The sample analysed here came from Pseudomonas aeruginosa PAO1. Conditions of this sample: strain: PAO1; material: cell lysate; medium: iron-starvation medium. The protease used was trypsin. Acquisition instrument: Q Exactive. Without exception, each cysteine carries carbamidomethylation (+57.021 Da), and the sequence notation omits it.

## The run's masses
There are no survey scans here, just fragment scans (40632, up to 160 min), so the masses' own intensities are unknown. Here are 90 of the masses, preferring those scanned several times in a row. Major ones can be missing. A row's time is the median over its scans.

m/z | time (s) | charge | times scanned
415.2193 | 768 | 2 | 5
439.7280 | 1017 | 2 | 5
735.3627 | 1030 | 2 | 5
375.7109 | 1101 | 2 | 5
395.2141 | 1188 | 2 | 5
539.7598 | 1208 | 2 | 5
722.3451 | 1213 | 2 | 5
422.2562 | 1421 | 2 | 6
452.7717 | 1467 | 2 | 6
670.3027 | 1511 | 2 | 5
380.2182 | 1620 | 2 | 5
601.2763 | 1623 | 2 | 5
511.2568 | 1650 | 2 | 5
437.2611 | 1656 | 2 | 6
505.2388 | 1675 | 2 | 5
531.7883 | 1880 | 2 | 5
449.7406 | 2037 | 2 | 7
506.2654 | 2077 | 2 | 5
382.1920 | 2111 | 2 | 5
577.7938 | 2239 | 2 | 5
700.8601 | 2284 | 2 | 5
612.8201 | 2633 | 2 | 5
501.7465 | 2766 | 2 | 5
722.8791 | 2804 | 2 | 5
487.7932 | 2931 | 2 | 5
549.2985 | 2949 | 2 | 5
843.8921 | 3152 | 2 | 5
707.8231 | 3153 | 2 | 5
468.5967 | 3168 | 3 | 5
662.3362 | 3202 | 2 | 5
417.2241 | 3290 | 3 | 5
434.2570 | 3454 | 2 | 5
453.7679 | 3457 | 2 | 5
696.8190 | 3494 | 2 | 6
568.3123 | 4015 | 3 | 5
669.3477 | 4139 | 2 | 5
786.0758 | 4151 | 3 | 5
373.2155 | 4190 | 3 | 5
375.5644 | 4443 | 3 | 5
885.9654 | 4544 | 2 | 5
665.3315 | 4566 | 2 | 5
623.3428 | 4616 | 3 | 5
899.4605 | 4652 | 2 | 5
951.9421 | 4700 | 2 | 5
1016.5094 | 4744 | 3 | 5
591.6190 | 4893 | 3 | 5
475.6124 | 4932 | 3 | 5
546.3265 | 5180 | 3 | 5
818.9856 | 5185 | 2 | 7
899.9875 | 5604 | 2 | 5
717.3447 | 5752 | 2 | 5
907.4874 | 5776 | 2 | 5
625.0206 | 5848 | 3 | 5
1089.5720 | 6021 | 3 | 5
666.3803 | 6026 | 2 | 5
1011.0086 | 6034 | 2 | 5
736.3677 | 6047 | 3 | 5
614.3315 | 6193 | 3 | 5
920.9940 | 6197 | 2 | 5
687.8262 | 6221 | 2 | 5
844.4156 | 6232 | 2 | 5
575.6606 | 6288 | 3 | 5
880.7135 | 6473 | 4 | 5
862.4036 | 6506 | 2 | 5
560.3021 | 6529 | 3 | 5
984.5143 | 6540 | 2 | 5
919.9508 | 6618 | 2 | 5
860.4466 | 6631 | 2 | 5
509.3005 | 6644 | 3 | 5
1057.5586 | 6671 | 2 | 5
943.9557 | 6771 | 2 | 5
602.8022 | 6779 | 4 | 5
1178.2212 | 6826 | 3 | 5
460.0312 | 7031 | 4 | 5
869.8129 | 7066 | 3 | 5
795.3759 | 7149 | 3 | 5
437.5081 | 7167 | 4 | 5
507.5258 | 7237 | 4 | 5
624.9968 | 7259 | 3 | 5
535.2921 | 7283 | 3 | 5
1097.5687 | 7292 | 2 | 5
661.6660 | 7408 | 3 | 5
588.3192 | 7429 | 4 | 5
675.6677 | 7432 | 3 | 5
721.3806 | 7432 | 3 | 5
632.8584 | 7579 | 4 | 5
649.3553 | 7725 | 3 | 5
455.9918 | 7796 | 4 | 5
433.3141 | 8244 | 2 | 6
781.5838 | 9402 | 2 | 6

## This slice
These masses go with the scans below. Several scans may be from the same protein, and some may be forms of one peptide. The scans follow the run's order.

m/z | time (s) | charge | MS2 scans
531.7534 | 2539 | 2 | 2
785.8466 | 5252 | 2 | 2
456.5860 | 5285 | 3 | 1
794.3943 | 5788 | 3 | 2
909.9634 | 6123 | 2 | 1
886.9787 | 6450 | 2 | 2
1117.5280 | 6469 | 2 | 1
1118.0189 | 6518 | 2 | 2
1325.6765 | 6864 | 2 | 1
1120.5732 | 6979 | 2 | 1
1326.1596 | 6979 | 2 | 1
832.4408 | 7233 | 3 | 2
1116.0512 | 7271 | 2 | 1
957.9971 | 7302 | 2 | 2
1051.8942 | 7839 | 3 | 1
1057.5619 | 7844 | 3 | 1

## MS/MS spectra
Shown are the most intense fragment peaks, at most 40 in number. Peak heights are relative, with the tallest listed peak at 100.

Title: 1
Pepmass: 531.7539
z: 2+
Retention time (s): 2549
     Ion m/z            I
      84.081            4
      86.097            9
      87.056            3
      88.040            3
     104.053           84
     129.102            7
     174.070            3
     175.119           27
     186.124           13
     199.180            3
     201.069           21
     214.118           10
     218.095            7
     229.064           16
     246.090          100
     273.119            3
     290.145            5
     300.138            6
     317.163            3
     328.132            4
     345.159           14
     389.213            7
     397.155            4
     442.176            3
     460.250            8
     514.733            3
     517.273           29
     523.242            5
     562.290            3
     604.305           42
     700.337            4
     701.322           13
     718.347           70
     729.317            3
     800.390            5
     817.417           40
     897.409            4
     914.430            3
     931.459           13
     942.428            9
Leading candidate: MNVNSGAVDR
Match confidence: very strong, 99%
From: Tol-Pal system protein TolB (tolB, P50601)
Ion assignments:
  87.056 imm. N
  88.040 imm. D
  104.053 imm. M
  175.119 y1
  186.124 NV-CO internal
  214.118 NV internal
  218.095 a2
  229.064 b2-NH3
  246.090 b2
  273.119 y2-NH3
  290.145 y2
  317.163 a3
  328.132 b3-NH3
  345.159 b3
  389.213 y3
  442.176 b4-NH3
  460.250 y4
  517.273 y5
  523.242 precursor-NH3(2+)
  604.305 y6
  700.337 y7-H2O
  701.322 y7-NH3
  718.347 y7
  800.390 y8-NH3
  817.417 y8
  914.430 y9-NH3
  931.459 y9

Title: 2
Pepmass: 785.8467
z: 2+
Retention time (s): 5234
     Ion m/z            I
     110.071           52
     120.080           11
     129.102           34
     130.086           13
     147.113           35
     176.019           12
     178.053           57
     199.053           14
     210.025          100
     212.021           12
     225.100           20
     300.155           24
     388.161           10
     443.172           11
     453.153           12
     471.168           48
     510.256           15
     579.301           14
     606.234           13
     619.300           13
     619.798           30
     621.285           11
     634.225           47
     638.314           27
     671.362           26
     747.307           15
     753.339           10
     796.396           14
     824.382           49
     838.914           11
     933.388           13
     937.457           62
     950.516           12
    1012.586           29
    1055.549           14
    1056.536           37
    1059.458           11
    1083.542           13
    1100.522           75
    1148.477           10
Leading candidate: DMSHYIADQSFEK
Match confidence: very strong, 99%
From: Tol-Pal system protein TolB (tolB, P50601)
Ion assignments:
  110.071 imm. H
  120.080 imm. F
  129.102 y1-H2O
  130.086 y1-NH3
  147.113 y1
  225.100 SH internal
  300.155 IAD internal
  388.161 SHY internal
  443.172 a4
  453.153 b4-H2O
  471.168 b4
  510.256 y4
  606.234 a5
  619.300 y10(2+)
  621.285 y5-NH3
  634.225 b5
  638.314 y5
  747.307 b6
  753.339 y6
  824.382 y7
  933.388 b8
  937.457 y8
  1100.522 y9
  1148.477 b10

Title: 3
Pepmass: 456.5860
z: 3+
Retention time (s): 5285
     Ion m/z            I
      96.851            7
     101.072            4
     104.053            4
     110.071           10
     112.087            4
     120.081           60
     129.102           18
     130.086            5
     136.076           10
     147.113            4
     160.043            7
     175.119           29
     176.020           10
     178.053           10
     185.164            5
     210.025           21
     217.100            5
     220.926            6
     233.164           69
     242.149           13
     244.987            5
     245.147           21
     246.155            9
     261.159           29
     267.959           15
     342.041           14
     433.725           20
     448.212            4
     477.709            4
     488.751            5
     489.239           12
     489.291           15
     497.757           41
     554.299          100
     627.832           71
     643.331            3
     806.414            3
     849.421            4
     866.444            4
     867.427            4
Leading candidate: IFIQYVDTGRR
Match confidence: very strong, 99%
From: Tol-Pal system protein TolB (tolB, P50601)
Ion assignments:
  101.072 imm. Q
  112.087 imm. R-NH3
  120.081 imm. F
  136.076 imm. Y
  175.119 y1
  233.164 a2
  242.149 IQ internal
  245.147 y4(2+)
  261.159 b2
  433.725 y7(2+)
  488.751 y8-H2O(2+)
  489.239 y8-NH3(2+)
  489.291 y4
  497.757 y8(2+)
  554.299 y9(2+)
  627.832 y10(2+)
  849.421 y7-NH3
  866.444 y7

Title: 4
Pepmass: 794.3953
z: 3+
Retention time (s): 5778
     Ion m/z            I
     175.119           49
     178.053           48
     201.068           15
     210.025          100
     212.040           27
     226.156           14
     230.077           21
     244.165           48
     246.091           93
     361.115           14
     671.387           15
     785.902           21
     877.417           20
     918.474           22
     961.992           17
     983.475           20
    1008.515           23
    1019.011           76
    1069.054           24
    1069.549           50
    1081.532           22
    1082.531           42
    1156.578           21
Leading candidate: MNVNSGAVDRVTFIGNYNANPK
Match confidence: strong, 90%
From: Tol-Pal system protein TolB (tolB, P50601)
Ion assignments:
  226.156 y2-H2O
  244.165 y2
  246.091 b2
  877.417 y8
  918.474 y17(2+)
  961.992 y18(2+)
  1019.011 y19(2+)

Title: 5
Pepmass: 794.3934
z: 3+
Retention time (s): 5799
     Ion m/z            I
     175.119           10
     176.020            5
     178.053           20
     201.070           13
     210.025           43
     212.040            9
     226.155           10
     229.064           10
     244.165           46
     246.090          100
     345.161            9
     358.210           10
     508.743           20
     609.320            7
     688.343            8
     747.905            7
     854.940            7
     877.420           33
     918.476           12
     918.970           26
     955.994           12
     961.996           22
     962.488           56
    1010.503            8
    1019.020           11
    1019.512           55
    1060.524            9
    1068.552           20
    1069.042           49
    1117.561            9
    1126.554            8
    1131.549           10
Same precursor as scan 4 and at about the same time. Recurring here: that scan's b2, y2, y8, y17(2+), y18(2+) and y19(2+).
Leading candidate: MNVNSGAVDRVTFIGNYNANPK
Match confidence: strong, 90%
From: Tol-Pal system protein TolB (tolB, P50601)
Ion assignments:
  226.155 y2-H2O
  229.064 b2-NH3
  244.165 y2
  246.090 b2
  345.161 b3
  358.210 y3
  877.420 y8
  918.476 y17(2+)
  961.996 y18(2+)
  1010.503 y19-NH3(2+)
  1019.020 y19(2+)
  1068.552 y20(2+)

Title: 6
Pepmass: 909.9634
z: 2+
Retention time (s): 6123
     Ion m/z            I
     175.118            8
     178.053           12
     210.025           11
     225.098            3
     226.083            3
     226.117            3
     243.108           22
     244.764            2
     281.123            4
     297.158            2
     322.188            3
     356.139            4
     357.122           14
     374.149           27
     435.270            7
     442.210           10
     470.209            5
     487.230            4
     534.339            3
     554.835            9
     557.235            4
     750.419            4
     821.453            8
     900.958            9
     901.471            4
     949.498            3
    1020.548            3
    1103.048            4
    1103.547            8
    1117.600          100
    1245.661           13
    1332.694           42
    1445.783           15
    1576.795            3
Leading candidate: QNMISQPAQASEVIFR
Match confidence: very strong, 99%
From: Tol-Pal system protein TolB (tolB, P50601)
Ion assignments:
  175.118 y1
  225.098 b2-H2O
  226.083 b2-NH3
  226.117 QP internal
  243.108 b2
  297.158 QPA internal
  322.188 y2
  356.139 b3-H2O
  357.122 b3-NH3
  374.149 b3
  435.270 y3
  470.209 b4-NH3
  487.230 b4
  534.339 y4
  557.235 b5-NH3
  750.419 y6
  821.453 y7
  900.958 precursor-H2O(2+)
  949.498 y8
  1020.548 y9
  1117.600 y10
  1245.661 y11
  1332.694 y12
  1445.783 y13
  1576.795 y14

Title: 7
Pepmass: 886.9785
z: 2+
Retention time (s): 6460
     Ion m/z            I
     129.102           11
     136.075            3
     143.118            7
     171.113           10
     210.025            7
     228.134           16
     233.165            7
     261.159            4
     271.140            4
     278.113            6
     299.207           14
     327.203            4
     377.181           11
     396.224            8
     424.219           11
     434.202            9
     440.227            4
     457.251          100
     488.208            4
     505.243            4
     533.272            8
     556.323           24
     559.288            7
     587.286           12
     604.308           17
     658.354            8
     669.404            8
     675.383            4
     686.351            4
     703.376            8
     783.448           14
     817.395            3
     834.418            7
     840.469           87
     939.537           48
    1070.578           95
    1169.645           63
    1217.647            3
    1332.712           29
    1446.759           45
Leading candidate: AVGVNYVMVGNIVPAGGR
Match confidence: very strong, 99%
From: Tol-Pal system protein TolB (tolB, P50601)
Ion assignments:
  136.075 imm. Y
  143.118 a2
  171.113 b2
  228.134 b3
  271.140 GVN internal
  278.113 NY internal
  299.207 a4
  327.203 b4
  377.181 VNY internal
  424.219 b5-NH3
  434.202 GVNY internal
  440.227 y5-NH3
  457.251 y5
  556.323 y6
  587.286 b6-NH3
  604.308 b6
  669.404 y7
  675.383 a7
  686.351 b7-NH3
  703.376 b7
  783.448 y8
  817.395 b8-NH3
  834.418 b8
  840.469 y9
  939.537 y10
  1070.578 y11
  1169.645 y12
  1332.712 y13
  1446.759 y14

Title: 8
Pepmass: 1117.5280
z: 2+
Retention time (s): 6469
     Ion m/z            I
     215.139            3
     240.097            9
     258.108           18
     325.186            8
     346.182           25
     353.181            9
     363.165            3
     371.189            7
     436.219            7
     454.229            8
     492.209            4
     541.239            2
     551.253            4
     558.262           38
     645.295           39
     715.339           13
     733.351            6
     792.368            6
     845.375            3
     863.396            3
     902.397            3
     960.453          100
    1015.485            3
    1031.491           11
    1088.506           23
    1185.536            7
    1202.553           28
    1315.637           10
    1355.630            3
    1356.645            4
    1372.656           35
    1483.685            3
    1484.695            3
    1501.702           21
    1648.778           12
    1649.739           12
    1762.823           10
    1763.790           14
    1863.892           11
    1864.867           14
Leading candidate: EQITNFEGLNGAPAFSPDGNR
Match confidence: very strong, 99%
From: Tol-Pal system protein TolB (tolB, P50601)
Ion assignments:
  215.139 IT internal
  240.097 b2-H2O
  258.108 b2
  346.182 y3
  353.181 b3-H2O
  363.165 TNF internal
  371.189 b3
  454.229 b4-H2O
  492.209 TNFE internal
  541.239 y5-NH3
  558.262 y5
  645.295 y6
  715.339 b6-H2O
  733.351 b6
  792.368 y7
  845.375 b7-NH3
  863.396 y8
  902.397 b8-NH3
  960.453 y9
  1031.491 y10
  1088.506 y11
  1202.553 y12
  1315.637 y13
  1355.630 y14-NH3
  1356.645 y14-NH3+i
  1372.656 y14
  1483.685 y15-H2O
  1484.695 y15-H2O+i
  1501.702 y15
  1648.778 y16
  1762.823 y17

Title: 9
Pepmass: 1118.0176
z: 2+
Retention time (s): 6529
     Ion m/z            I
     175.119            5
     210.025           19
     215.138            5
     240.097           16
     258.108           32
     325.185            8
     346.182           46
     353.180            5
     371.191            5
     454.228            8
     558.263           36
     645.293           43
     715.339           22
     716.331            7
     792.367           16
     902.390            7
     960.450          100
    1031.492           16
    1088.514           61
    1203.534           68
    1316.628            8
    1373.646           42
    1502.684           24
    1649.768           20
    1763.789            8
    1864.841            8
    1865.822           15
Compared with scan 8, the neutral mass is about 0.98 Da heavier. Shared peaks include scan 8's b3, y3, y5, y6, y7, y9, y10 and y11. Moved by the same mass: that scan's y12 to 1203.534, y13 to 1316.628, y14 to 1373.646, y15 to 1502.684, y16 to 1649.768.
Leading candidate: EQITNFEGLN[Deamidated]GAPAFSPDGNR
Match confidence: very strong, 99%
From: Tol-Pal system protein TolB (tolB, P50601)
Ion assignments:
  175.119 y1
  215.138 IT internal
  240.097 b2-H2O
  258.108 b2
  346.182 y3
  353.180 b3-H2O
  371.191 b3
  454.228 b4-H2O
  558.263 y5
  645.293 y6
  715.339 b6-H2O
  716.331 b6-NH3
  792.367 y7
  902.390 b8-NH3
  960.450 y9
  1031.492 y10
  1088.514 y11
  1203.534 y12
  1316.628 y13
  1373.646 y14
  1502.684 y15
  1649.768 y16
  1763.789 y17
  1864.841 y18

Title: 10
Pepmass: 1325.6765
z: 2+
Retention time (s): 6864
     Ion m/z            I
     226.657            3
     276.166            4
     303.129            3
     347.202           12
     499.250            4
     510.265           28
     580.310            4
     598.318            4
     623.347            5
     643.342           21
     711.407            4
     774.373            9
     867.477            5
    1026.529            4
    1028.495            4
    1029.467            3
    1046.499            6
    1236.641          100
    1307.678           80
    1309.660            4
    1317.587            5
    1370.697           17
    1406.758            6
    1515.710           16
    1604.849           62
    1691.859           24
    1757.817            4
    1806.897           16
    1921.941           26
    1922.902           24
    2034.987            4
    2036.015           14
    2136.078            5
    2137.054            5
Leading candidate: VLSNTTLDDSPTVAPNGTMLIYATR
Match confidence: very strong, 99%
From: Tol-Pal system protein TolB (tolB, P50601)
Ion assignments:
  276.166 y2
  303.129 SNT internal
  347.202 y3
  510.265 y4
  580.310 PTVAPN internal
  598.318 b6-H2O
  623.347 y5
  711.407 b7-H2O
  867.477 y7
  1028.495 b10-H2O
  1029.467 b10-NH3
  1046.499 b10
  1236.641 y11
  1307.678 y12
  1406.758 y13
  1604.849 y15
  1691.859 y16
  1806.897 y17
  1921.941 y18
  2034.987 y19
  2136.078 y20

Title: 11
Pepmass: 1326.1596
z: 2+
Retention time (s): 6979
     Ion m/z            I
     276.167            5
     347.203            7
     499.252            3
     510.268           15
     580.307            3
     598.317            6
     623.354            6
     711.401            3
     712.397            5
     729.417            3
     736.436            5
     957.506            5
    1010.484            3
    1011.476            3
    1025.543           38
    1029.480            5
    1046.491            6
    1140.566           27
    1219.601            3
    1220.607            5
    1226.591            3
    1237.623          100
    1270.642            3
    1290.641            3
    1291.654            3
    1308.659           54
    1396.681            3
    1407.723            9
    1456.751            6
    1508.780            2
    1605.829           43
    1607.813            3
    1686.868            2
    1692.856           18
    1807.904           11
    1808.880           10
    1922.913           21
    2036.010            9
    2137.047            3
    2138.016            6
Against scan 10, this peptide measures about 0.97 Da heavier. Shared peaks include that scan's b10, y2, y3, y4 and y5. Shifted by that mass: scan 10's y11 to 1237.623, y12 to 1308.659, y13 to 1407.723, y15 to 1605.829, y16 to 1692.856.
Leading candidate: VLSNTTLDDSPTVAPN[Deamidated]GTMLIYATR
Match confidence: very strong, 99%
From: Tol-Pal system protein TolB (tolB, P50601)
Ion assignments:
  276.167 y2
  347.203 y3
  510.268 y4
  598.317 b6-H2O
  623.354 y5
  711.401 b7-H2O
  712.397 b7-NH3
  729.417 b7
  736.436 y6
  1025.543 y9
  1029.480 b10-NH3
  1046.491 b10
  1140.566 y10
  1219.601 y11-H2O
  1220.607 y11-NH3
  1226.591 b12-H2O
  1237.623 y11
  1290.641 y12-H2O
  1291.654 y12-H2O+i
  1308.659 y12
  1396.681 b14-H2O
  1407.723 y13
  1508.780 y14
  1605.829 y15
  1692.856 y16
  1807.904 y17
  1922.913 y18
  2036.010 y19
  2137.047 y20

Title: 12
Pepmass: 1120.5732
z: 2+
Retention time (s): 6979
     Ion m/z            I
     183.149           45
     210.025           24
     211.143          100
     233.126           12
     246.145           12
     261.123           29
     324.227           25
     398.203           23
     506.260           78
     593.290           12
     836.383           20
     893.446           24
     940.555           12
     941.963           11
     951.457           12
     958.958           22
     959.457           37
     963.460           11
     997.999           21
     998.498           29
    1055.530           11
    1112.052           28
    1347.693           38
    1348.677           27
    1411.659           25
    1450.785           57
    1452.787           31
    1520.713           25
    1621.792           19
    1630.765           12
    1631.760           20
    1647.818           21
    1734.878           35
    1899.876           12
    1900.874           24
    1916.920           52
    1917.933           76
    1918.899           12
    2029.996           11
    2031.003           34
Leading candidate: IPLPTAQGDVREPSWSPYLN
Match confidence: strong, 90%
From: Tol-Pal system protein TolB (tolB, P50601)
Ion assignments:
  183.149 a2
  211.143 b2
  233.126 PY-CO internal
  246.145 y2
  261.123 PY internal
  324.227 b3
  398.203 PTAQ internal
  506.260 y4
  593.290 y5
  958.958 y17(2+)
  959.457 y17(2+)+i
  963.460 y8
  997.999 b18(2+)
  998.498 b18(2+)+i
  1112.052 precursor-NH3(2+)
  1734.878 b16
  1899.876 y17-NH3
  1900.874 y17-NH3+i
  1916.920 y17
  1917.933 y17+i
  2029.996 y18

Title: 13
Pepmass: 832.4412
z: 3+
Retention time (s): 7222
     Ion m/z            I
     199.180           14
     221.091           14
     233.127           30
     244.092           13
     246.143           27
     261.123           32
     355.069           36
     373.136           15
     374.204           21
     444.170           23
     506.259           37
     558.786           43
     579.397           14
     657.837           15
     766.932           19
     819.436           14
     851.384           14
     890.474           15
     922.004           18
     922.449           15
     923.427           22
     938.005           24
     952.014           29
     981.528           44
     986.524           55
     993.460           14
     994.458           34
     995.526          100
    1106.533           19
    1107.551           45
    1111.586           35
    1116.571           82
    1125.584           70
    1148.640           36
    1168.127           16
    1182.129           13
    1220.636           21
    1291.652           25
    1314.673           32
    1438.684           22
Compared with scan 12, this peptide measures about 255.17 Da heavier. The peaks in common include scan 12's y2 and y4. Moved by the same mass, divided by the ion's charge: scan 12's b3 to 579.397 (b5 here), b18(2+) to 1125.584 (b20(2+) here).
Leading candidate: VRIPLPTAQGDVREPSWSPYLN
Match confidence: strong, 90%
From: Tol-Pal system protein TolB (tolB, P50601)
Ion assignments:
  233.127 PY-CO internal
  246.143 y2
  261.123 PY internal
  374.204 PYL internal
  506.259 y4
  579.397 b5
  766.932 b14(2+)
  952.014 b17(2+)
  986.524 b18-H2O(2+)
  995.526 b18(2+)
  1116.571 b20-H2O(2+)
  1125.584 b20(2+)
  1148.640 b11
  1182.129 b21(2+)

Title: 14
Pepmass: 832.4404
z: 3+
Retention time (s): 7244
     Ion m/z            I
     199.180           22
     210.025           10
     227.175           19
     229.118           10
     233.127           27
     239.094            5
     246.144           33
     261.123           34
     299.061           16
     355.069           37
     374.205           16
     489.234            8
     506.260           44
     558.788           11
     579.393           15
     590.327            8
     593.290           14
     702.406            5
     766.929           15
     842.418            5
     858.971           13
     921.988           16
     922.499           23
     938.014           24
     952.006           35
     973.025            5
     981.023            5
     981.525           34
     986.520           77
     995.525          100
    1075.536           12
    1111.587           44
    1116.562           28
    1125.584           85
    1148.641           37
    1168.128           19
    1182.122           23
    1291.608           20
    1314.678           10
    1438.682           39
Same precursor as scan 13 and at about the same time. Recurring here: scan 13's b11, b14(2+), b17(2+), b18(2+), b20(2+), b21(2+), y2 and y4.
Leading candidate: VRIPLPTAQGDVREPSWSPYLN
Match confidence: strong, 90%
From: Tol-Pal system protein TolB (tolB, P50601)
Ion assignments:
  229.118 y2-NH3
  233.127 PY-CO internal
  246.144 y2
  261.123 PY internal
  374.205 PYL internal
  489.234 y4-NH3
  506.260 y4
  579.393 b5
  593.290 y5
  702.406 b13(2+)
  766.929 b14(2+)
  858.971 b16(2+)
  952.006 b17(2+)
  986.520 b18-H2O(2+)
  995.525 b18(2+)
  1125.584 b20(2+)
  1148.641 b11
  1182.122 b21(2+)

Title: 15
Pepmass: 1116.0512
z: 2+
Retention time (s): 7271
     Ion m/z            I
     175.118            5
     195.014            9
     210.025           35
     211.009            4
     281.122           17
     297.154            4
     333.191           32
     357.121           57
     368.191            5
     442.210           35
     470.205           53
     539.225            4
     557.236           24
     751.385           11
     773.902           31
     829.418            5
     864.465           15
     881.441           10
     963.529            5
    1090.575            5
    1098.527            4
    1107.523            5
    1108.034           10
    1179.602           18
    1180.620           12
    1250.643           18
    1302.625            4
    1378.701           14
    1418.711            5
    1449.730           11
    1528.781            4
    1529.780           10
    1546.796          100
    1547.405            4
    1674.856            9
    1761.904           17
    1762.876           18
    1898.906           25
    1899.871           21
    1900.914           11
Leading candidate: [Gln->pyro-Glu]-QNMISQPAQASEVIFRDWK
Match confidence: very strong, 99%
From: Tol-Pal system protein TolB (tolB, P50601)
Ion assignments:
  297.154 QPA internal
  333.191 y2
  357.121 b3
  368.191 PAQA internal
  442.210 a4
  470.205 b4
  539.225 b5-H2O
  557.236 b5
  751.385 y5
  773.902 y13(2+)
  829.418 y14-NH3(2+)
  864.465 y6
  881.441 y15(2+)
  963.529 y7
  1107.523 precursor-NH3(2+)
  1179.602 y9
  1250.643 y10
  1378.701 y11
  1449.730 y12
  1528.781 y13-H2O
  1529.780 y13-NH3
  1546.796 y13
  1674.856 y14
  1761.904 y15
  1898.906 b17

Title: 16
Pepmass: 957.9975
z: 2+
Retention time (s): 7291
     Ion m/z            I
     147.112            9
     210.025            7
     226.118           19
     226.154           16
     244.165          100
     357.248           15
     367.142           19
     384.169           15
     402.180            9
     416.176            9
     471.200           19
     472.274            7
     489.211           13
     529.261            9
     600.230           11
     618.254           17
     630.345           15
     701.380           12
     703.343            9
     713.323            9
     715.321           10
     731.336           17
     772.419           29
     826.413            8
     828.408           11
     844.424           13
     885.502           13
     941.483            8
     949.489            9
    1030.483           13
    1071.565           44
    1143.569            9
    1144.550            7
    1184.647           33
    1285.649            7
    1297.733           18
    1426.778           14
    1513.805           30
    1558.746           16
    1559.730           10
Leading candidate: ASDAGWRERPLVFWPK
Match confidence: weak, 45%
Alternative assignments: ALGEANSLSITAETRPER (very weak, 5%)
From: ArnT-like N-terminal domain-containing protein (PA4818, Q9HUZ2), if the peptide is right
Ion assignments (best match):
  147.112 y1
  226.154 y2-H2O
  244.165 y2
  949.489 precursor-NH3(2+)

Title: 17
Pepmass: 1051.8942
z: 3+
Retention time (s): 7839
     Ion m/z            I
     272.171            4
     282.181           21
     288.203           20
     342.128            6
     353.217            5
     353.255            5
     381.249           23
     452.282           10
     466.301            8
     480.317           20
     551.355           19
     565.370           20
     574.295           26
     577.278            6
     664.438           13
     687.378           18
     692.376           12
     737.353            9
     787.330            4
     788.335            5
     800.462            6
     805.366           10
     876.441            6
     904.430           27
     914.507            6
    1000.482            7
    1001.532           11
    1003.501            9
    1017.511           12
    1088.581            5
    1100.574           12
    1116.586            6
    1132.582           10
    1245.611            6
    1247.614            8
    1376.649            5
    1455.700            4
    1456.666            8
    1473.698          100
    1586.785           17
Leading candidate: AIPIAVVPFGFQGGNVLPEDMSNIIGNDLR
Match confidence: strong, 90%
From: Tol-Pal system protein TolB (tolB, P50601)
Ion assignments:
  282.181 b3
  288.203 y2
  342.128 PED internal
  381.249 PIAV internal
  466.301 b5
  480.317 PIAVV internal
  565.370 b6
  574.295 y5
  577.278 PFGFQ internal
  664.438 b7
  687.378 y6
  737.353 y13(2+)
  800.462 y7
  914.507 y8
  1001.532 y9
  1132.582 y10
  1245.611 y23(2+)
  1247.614 y11
  1376.649 y12
  1455.700 y13-H2O
  1456.666 y13-NH3
  1473.698 y13
  1586.785 y14

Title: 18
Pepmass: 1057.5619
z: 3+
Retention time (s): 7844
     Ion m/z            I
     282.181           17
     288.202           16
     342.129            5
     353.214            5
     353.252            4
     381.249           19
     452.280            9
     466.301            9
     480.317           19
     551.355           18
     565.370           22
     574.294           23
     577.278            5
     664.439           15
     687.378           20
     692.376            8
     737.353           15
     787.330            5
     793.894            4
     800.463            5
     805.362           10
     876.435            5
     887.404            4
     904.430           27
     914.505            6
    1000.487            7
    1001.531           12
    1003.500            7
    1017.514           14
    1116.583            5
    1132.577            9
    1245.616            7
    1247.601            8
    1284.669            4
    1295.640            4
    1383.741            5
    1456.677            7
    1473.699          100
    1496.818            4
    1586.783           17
Leading candidate: AIPIAVVP[Oxidation]FGFQGGNVLPEDMSNIIGNDLR with an M+1 precursor
Match confidence: strong, 90%
From: Tol-Pal system protein TolB (tolB, P50601)
Ion assignments:
  282.181 b3
  288.202 y2
  342.129 PED internal
  381.249 PIAV internal
  466.301 b5
  480.317 PIAVV internal
  565.370 b6
  574.294 y5
  664.439 b7
  687.378 y6
  737.353 y13(2+)
  793.894 y14(2+)
  800.463 y7
  914.505 y8
  1001.531 y9
  1132.577 y10
  1247.601 y11
  1456.677 y13-NH3
  1473.699 y13
  1586.783 y14

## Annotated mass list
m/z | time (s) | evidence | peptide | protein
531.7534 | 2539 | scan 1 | MNVNSGAVDR | tolB
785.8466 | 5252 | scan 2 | DMSHYIADQSFEK | tolB
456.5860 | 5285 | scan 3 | IFIQYVDTGRR | tolB
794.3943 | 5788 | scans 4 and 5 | MNVNSGAVDRVTFIGNYNANPK | tolB
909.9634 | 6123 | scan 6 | QNMISQPAQASEVIFR | tolB
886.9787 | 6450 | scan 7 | AVGVNYVMVGNIVPAGGR | tolB
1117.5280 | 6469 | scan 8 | EQITNFEGLNGAPAFSPDGNR | tolB
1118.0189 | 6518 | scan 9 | EQITNFEGLN[Deamidated]GAPAFSPDGNR | tolB
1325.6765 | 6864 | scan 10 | VLSNTTLDDSPTVAPNGTMLIYATR | tolB
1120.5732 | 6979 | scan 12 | IPLPTAQGDVREPSWSPYLN | tolB
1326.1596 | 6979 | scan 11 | VLSNTTLDDSPTVAPN[Deamidated]GTMLIYATR | tolB
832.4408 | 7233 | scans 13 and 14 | VRIPLPTAQGDVREPSWSPYLN | tolB
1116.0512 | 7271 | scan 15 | [Gln->pyro-Glu]-QNMISQPAQASEVIFRDWK | tolB
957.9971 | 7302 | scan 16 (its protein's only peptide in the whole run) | ASDAGWRERPLVFWPK (only a guess) | ArnT-like N-terminal domain-containing protein (Q9HUZ2), if the peptide is right (rests on one peptide)
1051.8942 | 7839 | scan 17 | AIPIAVVPFGFQGGNVLPEDMSNIIGNDLR | tolB
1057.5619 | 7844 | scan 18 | AIPIAVVP[Oxidation]FGFQGGNVLPEDMSNIIGNDLR with an M+1 precursor | tolB

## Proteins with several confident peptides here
- Scans 1, 2, 3, 4, 5, 6, 7, 8, 9, 10, 11, 12, 13, 14, 15, 17 and 18: 12 peptides of Tol-Pal system protein TolB (tolB, P50601). These scans cover residues 34-63, 74-110, 140-152, 225-256, 316-337, 371-395 and 411-432 of its 432 residues.